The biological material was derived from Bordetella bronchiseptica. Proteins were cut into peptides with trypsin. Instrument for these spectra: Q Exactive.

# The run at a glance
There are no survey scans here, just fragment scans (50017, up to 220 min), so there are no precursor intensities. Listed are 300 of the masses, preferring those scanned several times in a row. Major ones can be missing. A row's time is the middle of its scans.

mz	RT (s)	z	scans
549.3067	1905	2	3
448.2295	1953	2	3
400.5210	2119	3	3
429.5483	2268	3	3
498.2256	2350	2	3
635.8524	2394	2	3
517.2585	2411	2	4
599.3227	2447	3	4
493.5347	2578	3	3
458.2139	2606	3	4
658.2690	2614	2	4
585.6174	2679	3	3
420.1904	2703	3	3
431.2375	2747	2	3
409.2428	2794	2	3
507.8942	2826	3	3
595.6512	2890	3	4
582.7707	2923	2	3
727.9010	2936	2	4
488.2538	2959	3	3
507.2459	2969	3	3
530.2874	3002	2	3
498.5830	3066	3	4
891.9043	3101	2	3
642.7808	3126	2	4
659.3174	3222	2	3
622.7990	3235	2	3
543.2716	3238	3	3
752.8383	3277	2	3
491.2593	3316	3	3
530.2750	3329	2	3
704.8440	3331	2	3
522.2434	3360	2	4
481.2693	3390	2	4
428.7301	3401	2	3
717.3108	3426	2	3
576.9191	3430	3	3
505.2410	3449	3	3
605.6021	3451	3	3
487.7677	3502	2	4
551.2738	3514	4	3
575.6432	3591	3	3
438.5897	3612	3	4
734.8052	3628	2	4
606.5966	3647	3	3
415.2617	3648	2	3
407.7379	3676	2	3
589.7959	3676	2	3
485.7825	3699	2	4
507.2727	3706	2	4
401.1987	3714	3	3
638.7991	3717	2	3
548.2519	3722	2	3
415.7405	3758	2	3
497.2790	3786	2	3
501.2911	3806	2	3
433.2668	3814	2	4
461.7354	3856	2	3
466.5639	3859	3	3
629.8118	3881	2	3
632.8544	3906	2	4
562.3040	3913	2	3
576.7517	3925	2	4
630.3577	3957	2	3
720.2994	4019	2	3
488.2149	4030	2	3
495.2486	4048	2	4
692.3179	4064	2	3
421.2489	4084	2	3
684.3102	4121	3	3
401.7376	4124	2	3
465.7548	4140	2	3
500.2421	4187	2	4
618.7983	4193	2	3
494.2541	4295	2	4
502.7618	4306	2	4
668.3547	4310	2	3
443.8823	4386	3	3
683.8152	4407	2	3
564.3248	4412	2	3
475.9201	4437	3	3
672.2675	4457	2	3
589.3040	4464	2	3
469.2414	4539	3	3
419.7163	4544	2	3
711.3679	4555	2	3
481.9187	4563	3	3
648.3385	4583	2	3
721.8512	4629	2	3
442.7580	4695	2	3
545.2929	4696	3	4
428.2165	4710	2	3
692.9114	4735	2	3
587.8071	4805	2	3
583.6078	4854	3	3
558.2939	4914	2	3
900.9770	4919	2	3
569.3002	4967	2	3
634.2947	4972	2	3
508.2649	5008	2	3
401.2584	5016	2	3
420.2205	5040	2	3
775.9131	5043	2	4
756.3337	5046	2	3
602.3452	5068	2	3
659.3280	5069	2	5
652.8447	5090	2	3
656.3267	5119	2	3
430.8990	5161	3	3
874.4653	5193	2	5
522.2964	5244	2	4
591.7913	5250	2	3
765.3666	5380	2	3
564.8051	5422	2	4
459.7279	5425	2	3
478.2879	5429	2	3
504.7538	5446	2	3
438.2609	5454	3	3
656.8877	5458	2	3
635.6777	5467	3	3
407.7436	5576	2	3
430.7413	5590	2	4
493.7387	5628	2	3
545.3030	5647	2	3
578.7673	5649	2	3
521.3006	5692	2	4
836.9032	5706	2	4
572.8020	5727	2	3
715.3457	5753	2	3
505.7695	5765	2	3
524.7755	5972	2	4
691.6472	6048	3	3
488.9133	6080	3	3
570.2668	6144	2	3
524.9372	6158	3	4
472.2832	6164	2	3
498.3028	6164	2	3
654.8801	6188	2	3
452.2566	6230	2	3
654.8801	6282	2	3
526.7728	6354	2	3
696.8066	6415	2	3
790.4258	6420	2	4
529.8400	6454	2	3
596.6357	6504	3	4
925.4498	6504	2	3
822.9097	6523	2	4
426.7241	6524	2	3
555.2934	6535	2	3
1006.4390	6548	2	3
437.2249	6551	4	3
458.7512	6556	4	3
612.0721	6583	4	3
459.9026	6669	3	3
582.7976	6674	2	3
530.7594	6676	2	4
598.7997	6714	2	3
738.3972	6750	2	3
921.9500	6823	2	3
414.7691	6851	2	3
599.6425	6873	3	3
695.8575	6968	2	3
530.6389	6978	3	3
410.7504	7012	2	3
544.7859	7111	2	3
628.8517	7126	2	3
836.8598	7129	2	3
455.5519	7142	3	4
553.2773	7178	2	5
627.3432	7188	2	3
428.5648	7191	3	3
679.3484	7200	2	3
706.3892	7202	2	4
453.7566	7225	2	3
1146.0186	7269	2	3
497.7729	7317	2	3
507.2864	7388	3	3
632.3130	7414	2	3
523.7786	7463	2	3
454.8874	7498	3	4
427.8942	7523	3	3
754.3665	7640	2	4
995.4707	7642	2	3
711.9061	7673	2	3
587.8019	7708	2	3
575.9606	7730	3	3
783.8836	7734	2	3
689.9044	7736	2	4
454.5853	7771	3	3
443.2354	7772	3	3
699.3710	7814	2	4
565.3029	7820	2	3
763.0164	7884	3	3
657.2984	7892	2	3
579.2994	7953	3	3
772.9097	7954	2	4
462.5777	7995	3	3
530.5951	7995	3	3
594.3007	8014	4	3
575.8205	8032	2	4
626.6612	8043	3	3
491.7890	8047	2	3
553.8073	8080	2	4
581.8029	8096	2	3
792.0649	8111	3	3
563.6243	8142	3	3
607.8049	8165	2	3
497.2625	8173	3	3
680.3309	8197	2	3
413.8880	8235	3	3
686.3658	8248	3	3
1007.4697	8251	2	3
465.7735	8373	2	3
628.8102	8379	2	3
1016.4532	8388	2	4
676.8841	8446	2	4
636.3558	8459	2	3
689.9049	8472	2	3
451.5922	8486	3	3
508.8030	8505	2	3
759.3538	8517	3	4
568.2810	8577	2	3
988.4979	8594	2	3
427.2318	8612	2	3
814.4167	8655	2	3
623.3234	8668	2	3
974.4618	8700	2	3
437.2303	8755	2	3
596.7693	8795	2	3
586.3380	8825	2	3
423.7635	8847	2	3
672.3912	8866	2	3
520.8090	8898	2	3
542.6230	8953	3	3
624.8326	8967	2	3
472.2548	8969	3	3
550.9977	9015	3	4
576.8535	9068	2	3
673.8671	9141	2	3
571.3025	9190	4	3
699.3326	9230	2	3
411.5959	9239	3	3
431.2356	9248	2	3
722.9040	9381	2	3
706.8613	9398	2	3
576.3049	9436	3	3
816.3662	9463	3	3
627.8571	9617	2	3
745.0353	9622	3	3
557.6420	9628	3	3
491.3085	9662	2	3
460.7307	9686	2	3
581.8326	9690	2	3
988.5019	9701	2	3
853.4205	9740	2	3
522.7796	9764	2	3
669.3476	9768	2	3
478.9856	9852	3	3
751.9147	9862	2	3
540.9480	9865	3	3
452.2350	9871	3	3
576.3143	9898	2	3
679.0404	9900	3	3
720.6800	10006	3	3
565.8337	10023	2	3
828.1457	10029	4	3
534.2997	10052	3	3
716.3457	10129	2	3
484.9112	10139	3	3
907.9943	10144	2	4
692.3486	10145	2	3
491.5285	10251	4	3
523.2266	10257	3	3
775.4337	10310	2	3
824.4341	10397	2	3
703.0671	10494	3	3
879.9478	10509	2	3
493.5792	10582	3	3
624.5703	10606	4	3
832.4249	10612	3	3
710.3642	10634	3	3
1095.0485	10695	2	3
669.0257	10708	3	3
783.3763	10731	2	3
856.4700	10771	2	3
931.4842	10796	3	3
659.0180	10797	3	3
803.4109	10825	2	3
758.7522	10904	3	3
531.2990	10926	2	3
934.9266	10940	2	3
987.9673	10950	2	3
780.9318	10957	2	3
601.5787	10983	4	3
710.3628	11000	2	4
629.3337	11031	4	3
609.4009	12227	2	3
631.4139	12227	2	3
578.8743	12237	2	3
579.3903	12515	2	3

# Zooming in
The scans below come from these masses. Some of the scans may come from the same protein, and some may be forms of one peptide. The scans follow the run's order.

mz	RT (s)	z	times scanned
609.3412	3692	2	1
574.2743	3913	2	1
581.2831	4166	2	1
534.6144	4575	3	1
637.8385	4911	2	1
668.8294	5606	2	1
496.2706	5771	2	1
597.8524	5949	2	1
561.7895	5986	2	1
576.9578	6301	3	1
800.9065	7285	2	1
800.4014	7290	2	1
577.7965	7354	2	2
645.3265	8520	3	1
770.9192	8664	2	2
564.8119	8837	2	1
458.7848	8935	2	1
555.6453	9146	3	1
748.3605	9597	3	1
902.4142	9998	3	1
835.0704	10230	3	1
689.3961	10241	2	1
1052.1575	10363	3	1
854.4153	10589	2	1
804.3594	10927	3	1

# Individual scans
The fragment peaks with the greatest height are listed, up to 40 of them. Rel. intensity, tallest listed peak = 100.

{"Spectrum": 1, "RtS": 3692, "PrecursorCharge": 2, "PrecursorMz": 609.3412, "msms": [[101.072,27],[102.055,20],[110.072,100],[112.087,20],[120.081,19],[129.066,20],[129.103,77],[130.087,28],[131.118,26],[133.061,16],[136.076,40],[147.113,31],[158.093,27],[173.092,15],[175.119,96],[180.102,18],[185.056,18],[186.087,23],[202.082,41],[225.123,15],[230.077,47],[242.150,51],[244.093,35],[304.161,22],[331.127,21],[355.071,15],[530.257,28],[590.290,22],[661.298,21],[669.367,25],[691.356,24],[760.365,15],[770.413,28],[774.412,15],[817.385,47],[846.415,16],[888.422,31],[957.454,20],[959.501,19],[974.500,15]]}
Putative IDs:
1. LQLANSRPYR - possible, 55%
2. something unlisted - possible, 45%
Matched peaks: 101.07 Imm-Q, 112.09 Imm-R-NH3, 136.08 Imm-Y, 158.09 y1-NH3, 175.12 y1, 225.12 b2-NH3, 242.15 b2, 774.41 y6-H2O, 846.42 y7-NH3, 959.50 y8-NH3
Another precursor seems to contribute: NSEAGVMPEER [z=2] - 202.08 b2, 304.16 y2, 331.13 b3, 530.26 y4, 661.30 y5, 760.37 y6, 817.39 y7, 888.42 y8

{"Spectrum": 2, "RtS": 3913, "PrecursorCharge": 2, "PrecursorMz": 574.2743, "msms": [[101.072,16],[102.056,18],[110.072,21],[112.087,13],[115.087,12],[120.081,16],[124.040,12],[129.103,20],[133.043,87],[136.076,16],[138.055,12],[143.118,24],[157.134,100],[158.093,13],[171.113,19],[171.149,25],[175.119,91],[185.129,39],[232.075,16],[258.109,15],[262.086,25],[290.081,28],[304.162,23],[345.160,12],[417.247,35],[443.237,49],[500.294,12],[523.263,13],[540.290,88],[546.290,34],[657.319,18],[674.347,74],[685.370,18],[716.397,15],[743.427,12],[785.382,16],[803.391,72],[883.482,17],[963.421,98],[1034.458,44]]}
Putative IDs:
1. LAC(cam)EQELER - confident, 99%
Matched peaks: 101.07 Imm-Q, 102.06 Imm-E, 112.09 Imm-R-NH3, 133.04 Imm-C(cam), 157.13 a2, 158.09 y1-NH3, 175.12 y1, 185.13 b2, 232.08 internal AC(cam), 258.11 internal EQ, 262.09 internal C(cam)E-CO, 290.08 internal C(cam)E, 304.16 y2, 345.16 b3, 417.25 y3, 546.29 y4, 657.32 y5-NH3, 674.35 y5, 785.38 y6-H2O, 803.39 y6, 963.42 y7, 1034.46 y8

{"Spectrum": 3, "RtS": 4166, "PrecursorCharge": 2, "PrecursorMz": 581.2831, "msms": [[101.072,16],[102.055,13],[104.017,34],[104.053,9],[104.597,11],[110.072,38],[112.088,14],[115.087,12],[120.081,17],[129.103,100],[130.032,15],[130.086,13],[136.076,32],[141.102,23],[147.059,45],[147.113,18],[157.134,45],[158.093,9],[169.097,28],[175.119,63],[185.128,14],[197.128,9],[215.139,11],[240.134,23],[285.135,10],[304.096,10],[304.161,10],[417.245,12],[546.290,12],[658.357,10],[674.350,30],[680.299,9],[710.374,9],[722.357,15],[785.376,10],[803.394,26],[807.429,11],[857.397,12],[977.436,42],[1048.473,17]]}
Relative to scan 2, the neutral mass is about 14.02 Da heavier. The peaks in common include that scan's b2, y1, y2, y3, y4, y5 and y6. Shifted by that mass: scan 2's y7 to 977.44, y8 to 1048.47.
Putative IDs:
1. LAC(pam)EQELER - probable, 90%
Matched peaks: 101.07 Imm-Q, 102.06 Imm-E, 112.09 Imm-R-NH3, 157.13 a2, 158.09 y1-NH3, 175.12 y1, 185.13 b2, 304.16 y2, 417.25 y3, 546.29 y4, 674.35 y5, 785.38 y6-H2O, 803.39 y6, 977.44 y7, 1048.47 y8

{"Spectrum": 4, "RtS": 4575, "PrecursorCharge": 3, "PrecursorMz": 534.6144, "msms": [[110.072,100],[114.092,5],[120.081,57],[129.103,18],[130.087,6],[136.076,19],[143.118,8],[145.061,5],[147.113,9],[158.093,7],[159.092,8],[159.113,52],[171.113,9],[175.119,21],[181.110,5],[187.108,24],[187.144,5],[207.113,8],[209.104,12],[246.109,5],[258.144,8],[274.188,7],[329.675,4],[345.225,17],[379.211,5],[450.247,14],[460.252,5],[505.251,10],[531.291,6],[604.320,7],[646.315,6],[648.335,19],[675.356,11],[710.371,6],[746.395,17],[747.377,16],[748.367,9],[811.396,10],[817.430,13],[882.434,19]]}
Putative IDs:
1. TPHAAVAHAAAVWSGR - probable, 90%
Matched peaks: 110.07 Imm-H, 158.09 y1-NH3, 159.09 Imm-W, 171.11 a2, 175.12 y1, 379.21 internal HAAV, 505.25 y4, 604.32 y5, 675.36 y6, 746.40 y7, 817.43 y8

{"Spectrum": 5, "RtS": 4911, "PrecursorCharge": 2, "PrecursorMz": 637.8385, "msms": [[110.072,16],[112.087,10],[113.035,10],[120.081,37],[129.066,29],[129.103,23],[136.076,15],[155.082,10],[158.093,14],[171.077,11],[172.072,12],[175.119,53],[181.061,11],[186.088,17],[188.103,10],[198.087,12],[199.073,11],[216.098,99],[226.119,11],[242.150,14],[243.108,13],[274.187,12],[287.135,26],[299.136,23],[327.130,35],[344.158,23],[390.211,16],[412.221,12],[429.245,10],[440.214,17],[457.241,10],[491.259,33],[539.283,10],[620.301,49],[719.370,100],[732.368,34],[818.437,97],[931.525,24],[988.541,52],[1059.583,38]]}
Putative IDs:
1. TNAGLVVETGSAR - confident, 99%
Matched peaks: 112.09 Imm-R-NH3, 129.07 internal AG, 158.09 y1-NH3, 175.12 y1, 186.09 internal NA, 188.10 a2, 198.09 b2-H2O, 199.07 b2-NH3, 216.10 b2, 242.15 internal AGL, 243.11 internal NAG, 287.14 b3, 327.13 b4-NH3, 344.16 b4, 390.21 y4, 429.25 a5, 440.21 b5-NH3, 457.24 b5, 491.26 y5, 539.28 b6-NH3, 620.30 y6, 719.37 y7, 818.44 y8, 931.53 y9, 988.54 y10, 1059.58 y11

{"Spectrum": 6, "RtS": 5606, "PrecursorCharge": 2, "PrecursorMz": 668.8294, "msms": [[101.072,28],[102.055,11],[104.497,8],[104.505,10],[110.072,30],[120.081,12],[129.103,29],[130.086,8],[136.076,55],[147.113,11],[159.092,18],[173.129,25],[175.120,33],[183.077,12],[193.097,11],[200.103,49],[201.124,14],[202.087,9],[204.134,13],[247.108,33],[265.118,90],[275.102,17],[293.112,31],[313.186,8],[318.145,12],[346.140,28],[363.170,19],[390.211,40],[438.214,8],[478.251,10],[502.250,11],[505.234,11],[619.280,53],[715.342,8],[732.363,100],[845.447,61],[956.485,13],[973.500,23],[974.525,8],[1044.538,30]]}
Putative IDs:
1. EYAQIINDQSR - confident, 99%
Matched peaks: 101.07 Imm-Q, 102.06 a1, 136.08 Imm-Y, 175.12 y1, 200.10 internal AQ, 265.12 a2, 275.10 b2-H2O, 293.11 b2, 313.19 internal AQI, 346.14 b3-H2O, 390.21 y3, 478.25 y8-H2O++, 505.23 y4, 619.28 y5, 715.34 y6-NH3, 732.36 y6, 845.45 y7, 956.49 y8-NH3, 973.50 y8, 1044.54 y9

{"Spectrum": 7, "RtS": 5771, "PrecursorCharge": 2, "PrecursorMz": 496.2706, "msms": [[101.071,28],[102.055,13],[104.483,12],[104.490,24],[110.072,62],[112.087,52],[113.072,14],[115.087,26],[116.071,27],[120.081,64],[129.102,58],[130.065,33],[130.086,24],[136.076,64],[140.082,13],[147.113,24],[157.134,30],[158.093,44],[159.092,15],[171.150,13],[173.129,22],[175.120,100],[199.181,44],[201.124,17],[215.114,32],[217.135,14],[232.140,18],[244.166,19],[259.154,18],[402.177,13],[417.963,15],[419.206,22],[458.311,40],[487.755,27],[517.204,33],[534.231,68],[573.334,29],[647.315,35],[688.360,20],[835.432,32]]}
Putative IDs:
1. RFDDLIGR - confident, 99%
Matched peaks: 112.09 Imm-R-NH3, 120.08 Imm-F, 158.09 y1-NH3, 175.12 y1, 215.11 y2-NH3, 232.14 y2, 402.18 b3-NH3, 419.21 b3, 458.31 y4, 487.76 p-NH3++, 517.20 b4-NH3, 534.23 b4, 573.33 y5, 647.32 b5, 688.36 y6, 835.43 y7

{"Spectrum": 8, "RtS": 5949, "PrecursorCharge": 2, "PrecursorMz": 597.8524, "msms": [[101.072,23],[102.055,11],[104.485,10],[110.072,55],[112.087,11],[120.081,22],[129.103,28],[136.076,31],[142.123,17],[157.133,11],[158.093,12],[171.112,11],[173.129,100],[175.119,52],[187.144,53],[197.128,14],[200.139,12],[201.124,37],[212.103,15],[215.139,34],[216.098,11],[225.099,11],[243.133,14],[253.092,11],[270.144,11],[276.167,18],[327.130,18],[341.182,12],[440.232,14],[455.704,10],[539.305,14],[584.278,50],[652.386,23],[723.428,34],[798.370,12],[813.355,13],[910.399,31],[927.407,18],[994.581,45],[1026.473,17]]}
Putative IDs:
1. TVSALALVHQR - confident, 99%
Matched peaks: 101.07 Imm-Q, 110.07 Imm-H, 112.09 Imm-R-NH3, 158.09 y1-NH3, 173.13 a2, 175.12 y1, 201.12 b2, 270.14 b3-H2O, 341.18 b4-H2O, 539.31 y4, 652.39 y5, 723.43 y6, 994.58 y9

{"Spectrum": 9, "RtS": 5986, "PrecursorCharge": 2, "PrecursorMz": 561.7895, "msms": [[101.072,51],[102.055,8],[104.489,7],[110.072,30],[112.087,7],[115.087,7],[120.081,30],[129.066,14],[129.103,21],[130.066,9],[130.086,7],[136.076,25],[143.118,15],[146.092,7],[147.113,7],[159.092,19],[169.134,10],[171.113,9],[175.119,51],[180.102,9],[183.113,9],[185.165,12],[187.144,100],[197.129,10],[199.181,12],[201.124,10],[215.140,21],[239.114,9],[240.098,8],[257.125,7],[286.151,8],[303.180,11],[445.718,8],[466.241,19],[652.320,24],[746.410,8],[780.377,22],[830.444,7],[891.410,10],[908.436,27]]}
Putative IDs:
1. TLQQWYQR - confident, 99%
Matched peaks: 101.07 Imm-Q, 112.09 Imm-R-NH3, 136.08 Imm-Y, 159.09 Imm-W, 175.12 y1, 187.14 a2, 197.13 b2-H2O, 215.14 b2, 257.13 internal QQ, 286.15 y2-NH3, 303.18 y2, 466.24 y3, 652.32 y4, 780.38 y5, 891.41 y6-NH3, 908.44 y6

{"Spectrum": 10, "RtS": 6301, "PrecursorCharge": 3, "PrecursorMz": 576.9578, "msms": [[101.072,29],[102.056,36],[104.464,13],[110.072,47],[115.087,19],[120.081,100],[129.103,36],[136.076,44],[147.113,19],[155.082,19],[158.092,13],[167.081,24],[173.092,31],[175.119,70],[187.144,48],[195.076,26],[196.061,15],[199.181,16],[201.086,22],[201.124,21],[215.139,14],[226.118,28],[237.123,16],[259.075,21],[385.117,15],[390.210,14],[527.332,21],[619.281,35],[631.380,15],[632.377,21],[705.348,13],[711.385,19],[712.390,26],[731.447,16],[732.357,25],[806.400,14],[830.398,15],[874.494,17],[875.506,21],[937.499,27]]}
Against scan 6, the neutral mass is about 392.21 Da heavier. The peaks in common include that scan's y1, y3, y5 and y6.
Putative IDs:
1. TYKEYAQIINDQSR - probable, 90%
Matched peaks: 101.07 Imm-Q, 102.06 Imm-E, 136.08 Imm-Y, 158.09 y1-NH3, 175.12 y1, 237.12 a2, 390.21 y3, 619.28 y5, 732.36 y6

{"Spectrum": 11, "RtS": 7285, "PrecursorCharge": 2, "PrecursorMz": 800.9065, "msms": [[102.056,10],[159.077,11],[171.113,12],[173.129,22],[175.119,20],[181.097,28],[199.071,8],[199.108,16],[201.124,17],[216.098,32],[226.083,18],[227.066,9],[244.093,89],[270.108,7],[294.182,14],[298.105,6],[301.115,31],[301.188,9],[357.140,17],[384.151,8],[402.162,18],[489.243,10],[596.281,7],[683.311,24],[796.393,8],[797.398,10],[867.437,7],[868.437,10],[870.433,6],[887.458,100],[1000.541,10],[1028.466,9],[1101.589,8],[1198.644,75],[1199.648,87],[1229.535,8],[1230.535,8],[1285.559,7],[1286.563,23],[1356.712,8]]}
Putative IDs:
1. NEGTPTLPSTIGQER as its M+1 isotope - confident, 99%
Matched peaks: 102.06 Imm-E, 159.08 internal GT, 171.11 internal IG, 175.12 y1, 181.10 internal TP-H2O, 199.11 internal TP, 216.10 a2, 226.08 b2-H2O, 227.07 b2-NH3, 244.09 b2, 301.12 b3, 384.15 b4-H2O, 402.16 b4, 489.24 y4, 870.43 y8-NH3, 887.46 y8, 1000.54 y9, 1101.59 y10, 1198.64 y11, 1199.65 y11 13C, 1356.71 y13

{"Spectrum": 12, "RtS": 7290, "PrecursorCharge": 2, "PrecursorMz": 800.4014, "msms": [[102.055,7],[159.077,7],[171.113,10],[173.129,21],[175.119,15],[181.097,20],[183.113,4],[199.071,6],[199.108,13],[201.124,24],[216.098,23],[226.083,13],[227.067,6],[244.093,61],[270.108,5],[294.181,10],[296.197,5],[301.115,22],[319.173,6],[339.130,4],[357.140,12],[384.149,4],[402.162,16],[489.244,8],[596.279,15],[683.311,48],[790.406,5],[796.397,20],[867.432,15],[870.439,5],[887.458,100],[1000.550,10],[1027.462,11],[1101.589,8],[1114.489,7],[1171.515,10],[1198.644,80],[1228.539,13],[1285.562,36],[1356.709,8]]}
Putative IDs:
1. NEGTPTLPSTIGQER - confident, 99%
Matched peaks: 102.06 Imm-E, 159.08 internal GT, 171.11 internal IG, 175.12 y1, 181.10 internal TP-H2O, 199.11 internal TP, 216.10 a2, 226.08 b2-H2O, 227.07 b2-NH3, 244.09 b2, 301.12 b3, 384.15 b4-H2O, 402.16 b4, 489.24 y4, 790.41 y7, 870.44 y8-NH3, 887.46 y8, 1000.55 y9, 1101.59 y10, 1198.64 y11, 1356.71 y13
Another precursor seems to contribute: ISIGGGSC(cam)AISGGYGSR [z=2] - 201.12 b2, 319.17 y3, 596.28 y6, 683.31 y7, 796.40 y8, 867.43 y9, 1027.46 y10, 1114.49 y11, 1171.52 y12, 1228.54 y13, 1285.56 y14

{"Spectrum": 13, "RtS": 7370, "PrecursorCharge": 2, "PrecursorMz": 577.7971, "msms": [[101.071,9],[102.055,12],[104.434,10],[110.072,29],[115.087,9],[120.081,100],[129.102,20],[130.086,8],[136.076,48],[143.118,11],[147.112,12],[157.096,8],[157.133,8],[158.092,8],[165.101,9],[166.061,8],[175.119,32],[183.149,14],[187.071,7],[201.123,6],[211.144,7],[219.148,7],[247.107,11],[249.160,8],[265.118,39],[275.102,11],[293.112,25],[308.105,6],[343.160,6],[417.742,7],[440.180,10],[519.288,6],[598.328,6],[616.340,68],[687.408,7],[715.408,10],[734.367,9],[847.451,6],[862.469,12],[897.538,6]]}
Putative IDs:
1. EYFVPSASVR - confident, 99%
Matched peaks: 102.06 a1, 120.08 Imm-F, 136.08 Imm-Y, 158.09 y1-NH3, 175.12 y1, 265.12 a2, 275.10 b2-H2O, 293.11 b2, 343.16 internal PSAS, 440.18 b3, 519.29 y5, 598.33 y6-H2O, 616.34 y6, 715.41 y7, 862.47 y8

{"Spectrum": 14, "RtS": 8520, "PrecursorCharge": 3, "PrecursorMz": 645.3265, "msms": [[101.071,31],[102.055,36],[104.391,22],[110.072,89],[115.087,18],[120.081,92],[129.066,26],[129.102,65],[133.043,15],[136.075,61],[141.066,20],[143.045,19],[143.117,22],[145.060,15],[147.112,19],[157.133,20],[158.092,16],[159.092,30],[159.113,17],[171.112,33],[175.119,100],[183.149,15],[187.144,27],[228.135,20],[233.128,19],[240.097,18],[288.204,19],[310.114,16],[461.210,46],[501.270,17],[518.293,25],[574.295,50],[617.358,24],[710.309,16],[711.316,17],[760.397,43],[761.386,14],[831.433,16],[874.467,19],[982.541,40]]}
Putative IDs:
1. SGGSAIKDGDTLASVLGNDR as its M+1 isotope - probable, 90%
Matched peaks: 145.06 b2, 158.09 y1-NH3, 175.12 y1, 461.21 y4, 574.30 y5, 760.40 y7, 831.43 y8

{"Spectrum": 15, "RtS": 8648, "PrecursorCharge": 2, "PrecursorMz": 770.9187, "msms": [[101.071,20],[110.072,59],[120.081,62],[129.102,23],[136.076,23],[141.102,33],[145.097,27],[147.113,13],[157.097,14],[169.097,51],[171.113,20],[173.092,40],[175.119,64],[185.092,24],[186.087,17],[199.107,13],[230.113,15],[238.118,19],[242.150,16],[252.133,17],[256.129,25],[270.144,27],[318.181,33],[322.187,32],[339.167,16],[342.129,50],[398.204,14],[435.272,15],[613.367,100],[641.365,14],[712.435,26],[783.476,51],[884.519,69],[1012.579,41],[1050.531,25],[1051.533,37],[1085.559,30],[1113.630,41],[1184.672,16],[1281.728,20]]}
Putative IDs:
1. TASPATQTAVPLLDR - confident, 99%
Matched peaks: 101.07 Imm-Q, 141.10 internal PA-CO, 145.10 a2, 157.10 internal SP-CO, 169.10 internal PA, 171.11 internal AV, 173.09 b2, 175.12 y1, 185.09 internal SP, 230.11 internal TQ, 238.12 internal ASP-H2O, 252.13 internal PAT-H2O, 256.13 internal ASP, 270.14 internal PAT, 339.17 b4-H2O, 398.20 internal PATQ, 613.37 y5, 641.37 y12++, 712.44 y6, 783.48 y7, 884.52 y8, 1012.58 y9, 1113.63 y10, 1184.67 y11, 1281.73 y12

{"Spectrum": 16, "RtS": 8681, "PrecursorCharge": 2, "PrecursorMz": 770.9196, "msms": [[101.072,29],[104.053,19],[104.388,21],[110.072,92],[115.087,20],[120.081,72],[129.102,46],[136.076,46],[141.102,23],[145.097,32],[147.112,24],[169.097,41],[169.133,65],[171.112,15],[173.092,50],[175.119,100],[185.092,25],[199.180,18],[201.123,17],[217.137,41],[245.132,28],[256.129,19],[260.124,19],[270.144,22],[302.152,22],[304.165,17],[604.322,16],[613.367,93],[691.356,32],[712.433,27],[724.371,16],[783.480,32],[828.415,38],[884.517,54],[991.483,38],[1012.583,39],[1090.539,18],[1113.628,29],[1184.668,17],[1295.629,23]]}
The same precursor as scan 15. The peaks in common include scan 15's y1, y5, y6, y7, y8, y9, y10 and y11.
Putative IDs:
1. TASPATQTAVPLLDR - confident, 99%
Matched peaks: 101.07 Imm-Q, 145.10 a2, 173.09 b2, 175.12 y1, 256.13 internal ASP, 260.12 b3, 270.14 internal PAT, 613.37 y5, 712.43 y6, 783.48 y7, 884.52 y8, 1012.58 y9, 1113.63 y10, 1184.67 y11

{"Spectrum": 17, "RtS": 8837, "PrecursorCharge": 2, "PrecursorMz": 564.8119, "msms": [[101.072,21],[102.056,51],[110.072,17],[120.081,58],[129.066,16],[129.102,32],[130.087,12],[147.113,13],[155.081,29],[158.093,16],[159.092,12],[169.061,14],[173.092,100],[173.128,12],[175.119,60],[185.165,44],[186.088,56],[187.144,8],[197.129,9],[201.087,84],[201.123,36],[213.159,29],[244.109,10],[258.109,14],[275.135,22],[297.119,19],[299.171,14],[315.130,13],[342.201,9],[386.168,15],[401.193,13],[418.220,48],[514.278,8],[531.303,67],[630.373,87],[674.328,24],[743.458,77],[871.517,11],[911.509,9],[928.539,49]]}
Putative IDs:
1. AEGQIVLGWR - confident, 99%
Matched peaks: 101.07 Imm-Q, 102.06 Imm-E, 158.09 y1-NH3, 159.09 Imm-W, 173.09 a2, 175.12 y1, 185.17 internal IV-CO, 186.09 internal GQ, 201.09 b2, 213.16 internal IV, 244.11 internal GW, 258.11 b3, 297.12 internal EGQ-H2O, 299.17 internal GQI, 315.13 internal EGQ, 386.17 b4, 401.19 y3-NH3, 418.22 y3, 514.28 y4-NH3, 531.30 y4, 630.37 y5, 743.46 y6, 871.52 y7, 911.51 y8-NH3, 928.54 y8

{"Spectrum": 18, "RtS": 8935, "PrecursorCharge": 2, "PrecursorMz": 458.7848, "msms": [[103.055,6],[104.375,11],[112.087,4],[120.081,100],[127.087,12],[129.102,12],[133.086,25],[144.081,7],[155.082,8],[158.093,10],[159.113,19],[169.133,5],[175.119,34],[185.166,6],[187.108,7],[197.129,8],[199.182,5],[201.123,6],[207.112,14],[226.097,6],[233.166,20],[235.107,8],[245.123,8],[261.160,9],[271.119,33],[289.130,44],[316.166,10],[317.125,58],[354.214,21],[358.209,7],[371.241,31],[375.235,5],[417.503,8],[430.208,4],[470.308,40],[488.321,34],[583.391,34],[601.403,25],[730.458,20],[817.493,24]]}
Putative IDs:
1. VSFIVPVR - confident, 99%
Matched peaks: 112.09 Imm-R-NH3, 120.08 Imm-F, 158.09 y1-NH3, 159.11 a2, 169.13 internal VP-CO, 175.12 y1, 187.11 b2, 197.13 internal VP, 207.11 internal SF-CO, 233.17 internal FI-CO, 235.11 internal SF, 261.16 internal FI, 316.17 b3-H2O, 354.21 y3-NH3, 371.24 y3, 470.31 y4, 583.39 y5, 730.46 y6, 817.49 y7

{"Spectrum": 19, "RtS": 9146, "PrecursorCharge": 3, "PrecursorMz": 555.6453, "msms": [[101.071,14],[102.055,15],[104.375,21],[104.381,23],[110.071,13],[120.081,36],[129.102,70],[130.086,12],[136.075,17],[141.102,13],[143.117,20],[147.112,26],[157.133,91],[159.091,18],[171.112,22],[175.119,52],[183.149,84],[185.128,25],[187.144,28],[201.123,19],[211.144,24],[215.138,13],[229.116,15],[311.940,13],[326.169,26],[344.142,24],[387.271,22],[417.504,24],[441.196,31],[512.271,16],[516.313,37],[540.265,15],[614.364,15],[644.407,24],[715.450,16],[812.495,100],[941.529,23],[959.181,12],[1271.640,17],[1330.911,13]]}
Putative IDs:
1. AIPLDDVEPAKEIVR - confident, 99%
Matched peaks: 102.06 Imm-E, 157.13 a2, 175.12 y1, 185.13 b2, 326.17 internal PLD, 344.14 internal LDD, 387.27 y3, 441.20 internal PLDD, 516.31 y4, 540.27 internal PLDDV, 644.41 y5, 715.45 y6, 812.50 y7, 941.53 y8

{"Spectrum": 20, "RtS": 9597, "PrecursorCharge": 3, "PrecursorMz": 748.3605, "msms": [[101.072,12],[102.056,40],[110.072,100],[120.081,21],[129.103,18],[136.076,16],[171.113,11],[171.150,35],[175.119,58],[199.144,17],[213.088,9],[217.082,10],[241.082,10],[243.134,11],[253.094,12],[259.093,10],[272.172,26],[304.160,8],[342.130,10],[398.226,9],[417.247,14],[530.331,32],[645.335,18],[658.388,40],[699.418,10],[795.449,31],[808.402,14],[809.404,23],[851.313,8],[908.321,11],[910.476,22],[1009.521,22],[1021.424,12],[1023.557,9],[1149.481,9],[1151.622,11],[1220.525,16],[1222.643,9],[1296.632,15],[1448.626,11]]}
Putative IDs:
1. (pyro)-QTEEQDHGLAGALDHQLIER - confident, 99%
Matched peaks: 101.07 Imm-Q, 102.06 Imm-E, 110.07 Imm-H, 171.11 internal GL, 175.12 y1, 213.09 b2, 241.08 internal EE-H2O, 243.13 internal IE, 253.09 internal DH, 259.09 internal EE, 304.16 y2, 342.13 b3, 398.23 y6++, 417.25 y3, 530.33 y4, 658.39 y5, 795.45 y6, 851.31 b7, 910.48 y7, 1021.42 b9, 1023.56 y8, 1149.48 b11, 1151.62 y10, 1220.53 b12, 1222.64 y11, 1448.63 b14

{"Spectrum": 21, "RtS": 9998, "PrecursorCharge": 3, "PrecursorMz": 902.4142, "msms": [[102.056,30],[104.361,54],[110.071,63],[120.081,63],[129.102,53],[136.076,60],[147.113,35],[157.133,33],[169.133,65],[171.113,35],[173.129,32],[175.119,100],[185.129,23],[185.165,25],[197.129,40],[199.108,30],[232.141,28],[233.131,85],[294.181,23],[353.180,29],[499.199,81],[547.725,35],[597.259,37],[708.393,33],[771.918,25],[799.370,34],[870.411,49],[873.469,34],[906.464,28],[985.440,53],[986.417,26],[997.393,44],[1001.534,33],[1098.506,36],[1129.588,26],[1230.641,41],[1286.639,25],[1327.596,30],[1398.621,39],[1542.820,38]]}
Putative IDs:
1. M(ox)HHAAFGNDPVLANDLDAGGEYAFR as its M+1 isotope - probable, 90%
Matched peaks: 102.06 Imm-E, 110.07 Imm-H, 120.08 Imm-F, 136.08 Imm-Y, 157.13 internal LA-CO, 169.13 internal PV-CO, 175.12 y1, 185.13 internal LA, 197.13 internal PV, 499.20 b9++, 547.73 b10++, 597.26 b11++, 799.37 y7, 870.41 y8, 985.44 y9, 997.39 b9, 1098.51 y10, 1327.60 y12, 1398.62 y13

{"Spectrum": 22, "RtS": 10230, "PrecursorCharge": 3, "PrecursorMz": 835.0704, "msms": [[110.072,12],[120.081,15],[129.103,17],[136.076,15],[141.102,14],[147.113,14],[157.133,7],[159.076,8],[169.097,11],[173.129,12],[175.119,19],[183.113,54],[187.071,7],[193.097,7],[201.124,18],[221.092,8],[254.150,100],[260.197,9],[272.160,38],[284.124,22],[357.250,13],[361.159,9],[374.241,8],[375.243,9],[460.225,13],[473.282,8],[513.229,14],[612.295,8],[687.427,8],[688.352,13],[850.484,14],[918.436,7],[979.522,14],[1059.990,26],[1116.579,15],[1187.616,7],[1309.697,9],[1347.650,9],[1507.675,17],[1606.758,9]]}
Putative IDs:
1. LSALPADTQVC(cam)C(cam)AHEYTLANLR - confident, 99%
Matched peaks: 110.07 Imm-H, 136.08 Imm-Y, 141.10 internal PA-CO, 159.08 internal SA, 169.10 internal PA, 173.13 a2, 175.12 y1, 183.11 b2-H2O, 187.07 internal AD, 201.12 b2, 254.15 b3-H2O, 272.16 b3, 284.12 internal PAD, 473.28 y4, 513.23 internal PADTQ, 612.30 internal PADTQV, 850.48 y7, 918.44 y15++, 979.52 y8, 1059.99 y18++, 1116.58 y9, 1187.62 y10, 1347.65 y11, 1507.68 y12, 1606.76 y13

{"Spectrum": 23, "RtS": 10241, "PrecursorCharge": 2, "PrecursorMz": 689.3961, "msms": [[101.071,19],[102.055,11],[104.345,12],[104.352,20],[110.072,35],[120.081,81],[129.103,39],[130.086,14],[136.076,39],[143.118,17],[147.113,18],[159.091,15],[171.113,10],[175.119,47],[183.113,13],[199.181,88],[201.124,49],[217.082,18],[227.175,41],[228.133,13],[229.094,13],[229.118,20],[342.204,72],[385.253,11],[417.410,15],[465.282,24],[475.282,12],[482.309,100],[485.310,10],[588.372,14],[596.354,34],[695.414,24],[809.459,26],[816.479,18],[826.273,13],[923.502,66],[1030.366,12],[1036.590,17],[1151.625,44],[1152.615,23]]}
Putative IDs:
1. LLDINNVNPPLR - confident, 99%
Matched peaks: 175.12 y1, 199.18 a2, 201.12 internal LD-CO, 227.18 b2, 228.13 internal IN, 229.09 internal NN, 229.12 internal LD, 342.20 b3, 385.25 y3, 465.28 y4-NH3, 482.31 y4, 596.35 y5, 695.41 y6, 809.46 y7, 923.50 y8, 1036.59 y9, 1151.63 y10

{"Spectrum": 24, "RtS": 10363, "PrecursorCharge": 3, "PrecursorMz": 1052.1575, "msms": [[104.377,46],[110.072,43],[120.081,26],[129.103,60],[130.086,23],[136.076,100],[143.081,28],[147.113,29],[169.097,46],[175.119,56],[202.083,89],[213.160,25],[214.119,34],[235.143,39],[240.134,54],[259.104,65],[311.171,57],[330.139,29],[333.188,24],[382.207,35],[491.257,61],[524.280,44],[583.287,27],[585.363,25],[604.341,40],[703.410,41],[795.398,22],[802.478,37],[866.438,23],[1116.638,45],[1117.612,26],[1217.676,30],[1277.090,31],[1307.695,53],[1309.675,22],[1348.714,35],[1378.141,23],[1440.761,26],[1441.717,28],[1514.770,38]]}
Putative IDs:
1. NSGAATVVEGTGDHGC(cam)EYMTGGTVVVLGTTGR as its M+1 isotope - probable, 90%
Matched peaks: 110.07 Imm-H, 136.08 Imm-Y, 143.08 internal AA, 175.12 y1, 202.08 b2, 213.16 internal VL, 259.10 b3, 330.14 b4, 333.19 y3, 491.26 y5, 583.29 b7-H2O, 604.34 y6, 703.41 y7, 802.48 y8, 1116.64 y12, 1217.68 y13, 1277.09 y25++, 1348.71 y14

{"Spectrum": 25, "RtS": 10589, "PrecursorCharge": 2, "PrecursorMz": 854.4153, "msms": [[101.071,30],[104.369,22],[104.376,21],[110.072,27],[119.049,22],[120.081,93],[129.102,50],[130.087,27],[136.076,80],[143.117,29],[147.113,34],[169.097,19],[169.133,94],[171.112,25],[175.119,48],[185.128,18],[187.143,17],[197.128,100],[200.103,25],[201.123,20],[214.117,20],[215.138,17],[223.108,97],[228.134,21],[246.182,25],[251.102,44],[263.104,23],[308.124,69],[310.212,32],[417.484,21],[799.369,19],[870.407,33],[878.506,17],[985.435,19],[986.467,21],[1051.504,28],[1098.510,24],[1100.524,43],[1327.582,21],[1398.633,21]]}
Putative IDs:
1. PVLANDLDAGGEYAFR - confident, 99%
Matched peaks: 120.08 Imm-F, 136.08 Imm-Y, 169.13 a2, 175.12 y1, 185.13 internal LA, 197.13 b2, 310.21 b3, 799.37 y7, 870.41 y8, 985.44 y9, 1098.51 y10, 1327.58 y12, 1398.63 y13

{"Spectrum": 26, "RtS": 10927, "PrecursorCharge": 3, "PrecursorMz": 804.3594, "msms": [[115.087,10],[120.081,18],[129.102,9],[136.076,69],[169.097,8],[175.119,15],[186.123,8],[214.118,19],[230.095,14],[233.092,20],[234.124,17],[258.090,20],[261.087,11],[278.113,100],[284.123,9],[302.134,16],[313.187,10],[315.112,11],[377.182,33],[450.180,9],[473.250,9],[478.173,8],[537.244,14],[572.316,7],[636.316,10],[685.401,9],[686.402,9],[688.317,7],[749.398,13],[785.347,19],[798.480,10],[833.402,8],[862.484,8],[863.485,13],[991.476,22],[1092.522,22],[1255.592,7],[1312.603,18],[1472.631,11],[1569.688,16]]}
Putative IDs: none found
Part of the spectrum fits: VSDIDDVILVGGM(ox)TR [z=2] - 175.12 y1, 302.13 b3, 537.24 y5, 636.32 y6, 749.40 y7, 862.48 y8

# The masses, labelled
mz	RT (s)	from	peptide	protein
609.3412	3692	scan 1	LQLANSRPYR (uncertain)	gltB, if the peptide is right
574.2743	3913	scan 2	LAC(cam)EQELER	gltB
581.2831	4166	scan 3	LAC(pam)EQELER	gltB
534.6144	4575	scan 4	TPHAAVAHAAAVWSGR	gloB
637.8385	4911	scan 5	TNAGLVVETGSAR	gltB
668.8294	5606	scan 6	EYAQIINDQSR	gltB
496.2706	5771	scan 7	RFDDLIGR	gltB
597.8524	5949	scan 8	TVSALALVHQR	gltB
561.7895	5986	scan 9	TLQQWYQR	gloB
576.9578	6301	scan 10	TYKEYAQIINDQSR	gltB
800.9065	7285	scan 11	NEGTPTLPSTIGQER as its M+1 isotope	gloB
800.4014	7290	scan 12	NEGTPTLPSTIGQER	gloB
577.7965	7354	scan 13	EYFVPSASVR	gltB
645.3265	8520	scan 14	SGGSAIKDGDTLASVLGNDR as its M+1 isotope	gltB
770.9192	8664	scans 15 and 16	TASPATQTAVPLLDR	gltB
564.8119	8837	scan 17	AEGQIVLGWR	gltB
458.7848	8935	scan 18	VSFIVPVR	gltB
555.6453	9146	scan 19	AIPLDDVEPAKEIVR	gltB
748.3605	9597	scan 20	(pyro)-QTEEQDHGLAGALDHQLIER	gltB
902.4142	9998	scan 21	M(ox)HHAAFGNDPVLANDLDAGGEYAFR as its M+1 isotope	gltB
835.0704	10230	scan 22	LSALPADTQVC(cam)C(cam)AHEYTLANLR	gloB
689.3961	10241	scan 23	LLDINNVNPPLR	gltB
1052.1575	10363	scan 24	NSGAATVVEGTGDHGC(cam)EYMTGGTVVVLGTTGR as its M+1 isotope	gltB
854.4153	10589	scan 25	PVLANDLDAGGEYAFR	gltB
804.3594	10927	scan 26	unlabelled	-

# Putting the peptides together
- Scans 2, 3, 5, 6, 7, 8, 10, 13, 14, 15, 16, 17, 18, 19, 20, 21, 23, 24 and 25: 17 peptides of Glutamate synthase [NADPH] large chain (gltB, A0A0H3LRQ7). These scans cover residues 127-135, 139-148, 211-220, 245-255, 480-494, 576-587, 688-700, 803-827, 854-867, 885-899, 948-967, 1234-1241, 1276-1295, 1306-1313 and 1427-1458 of its 1579 residues. Scan 1 may belong here too.
- Scans 4, 9, 11, 12 and 22: 4 peptides of Hydroxyacylglutathione hydrolase (gloB, A0ABR4RI07). These scans cover residues 164-185, 196-203, 209-223 and 231-246 of its 266 residues.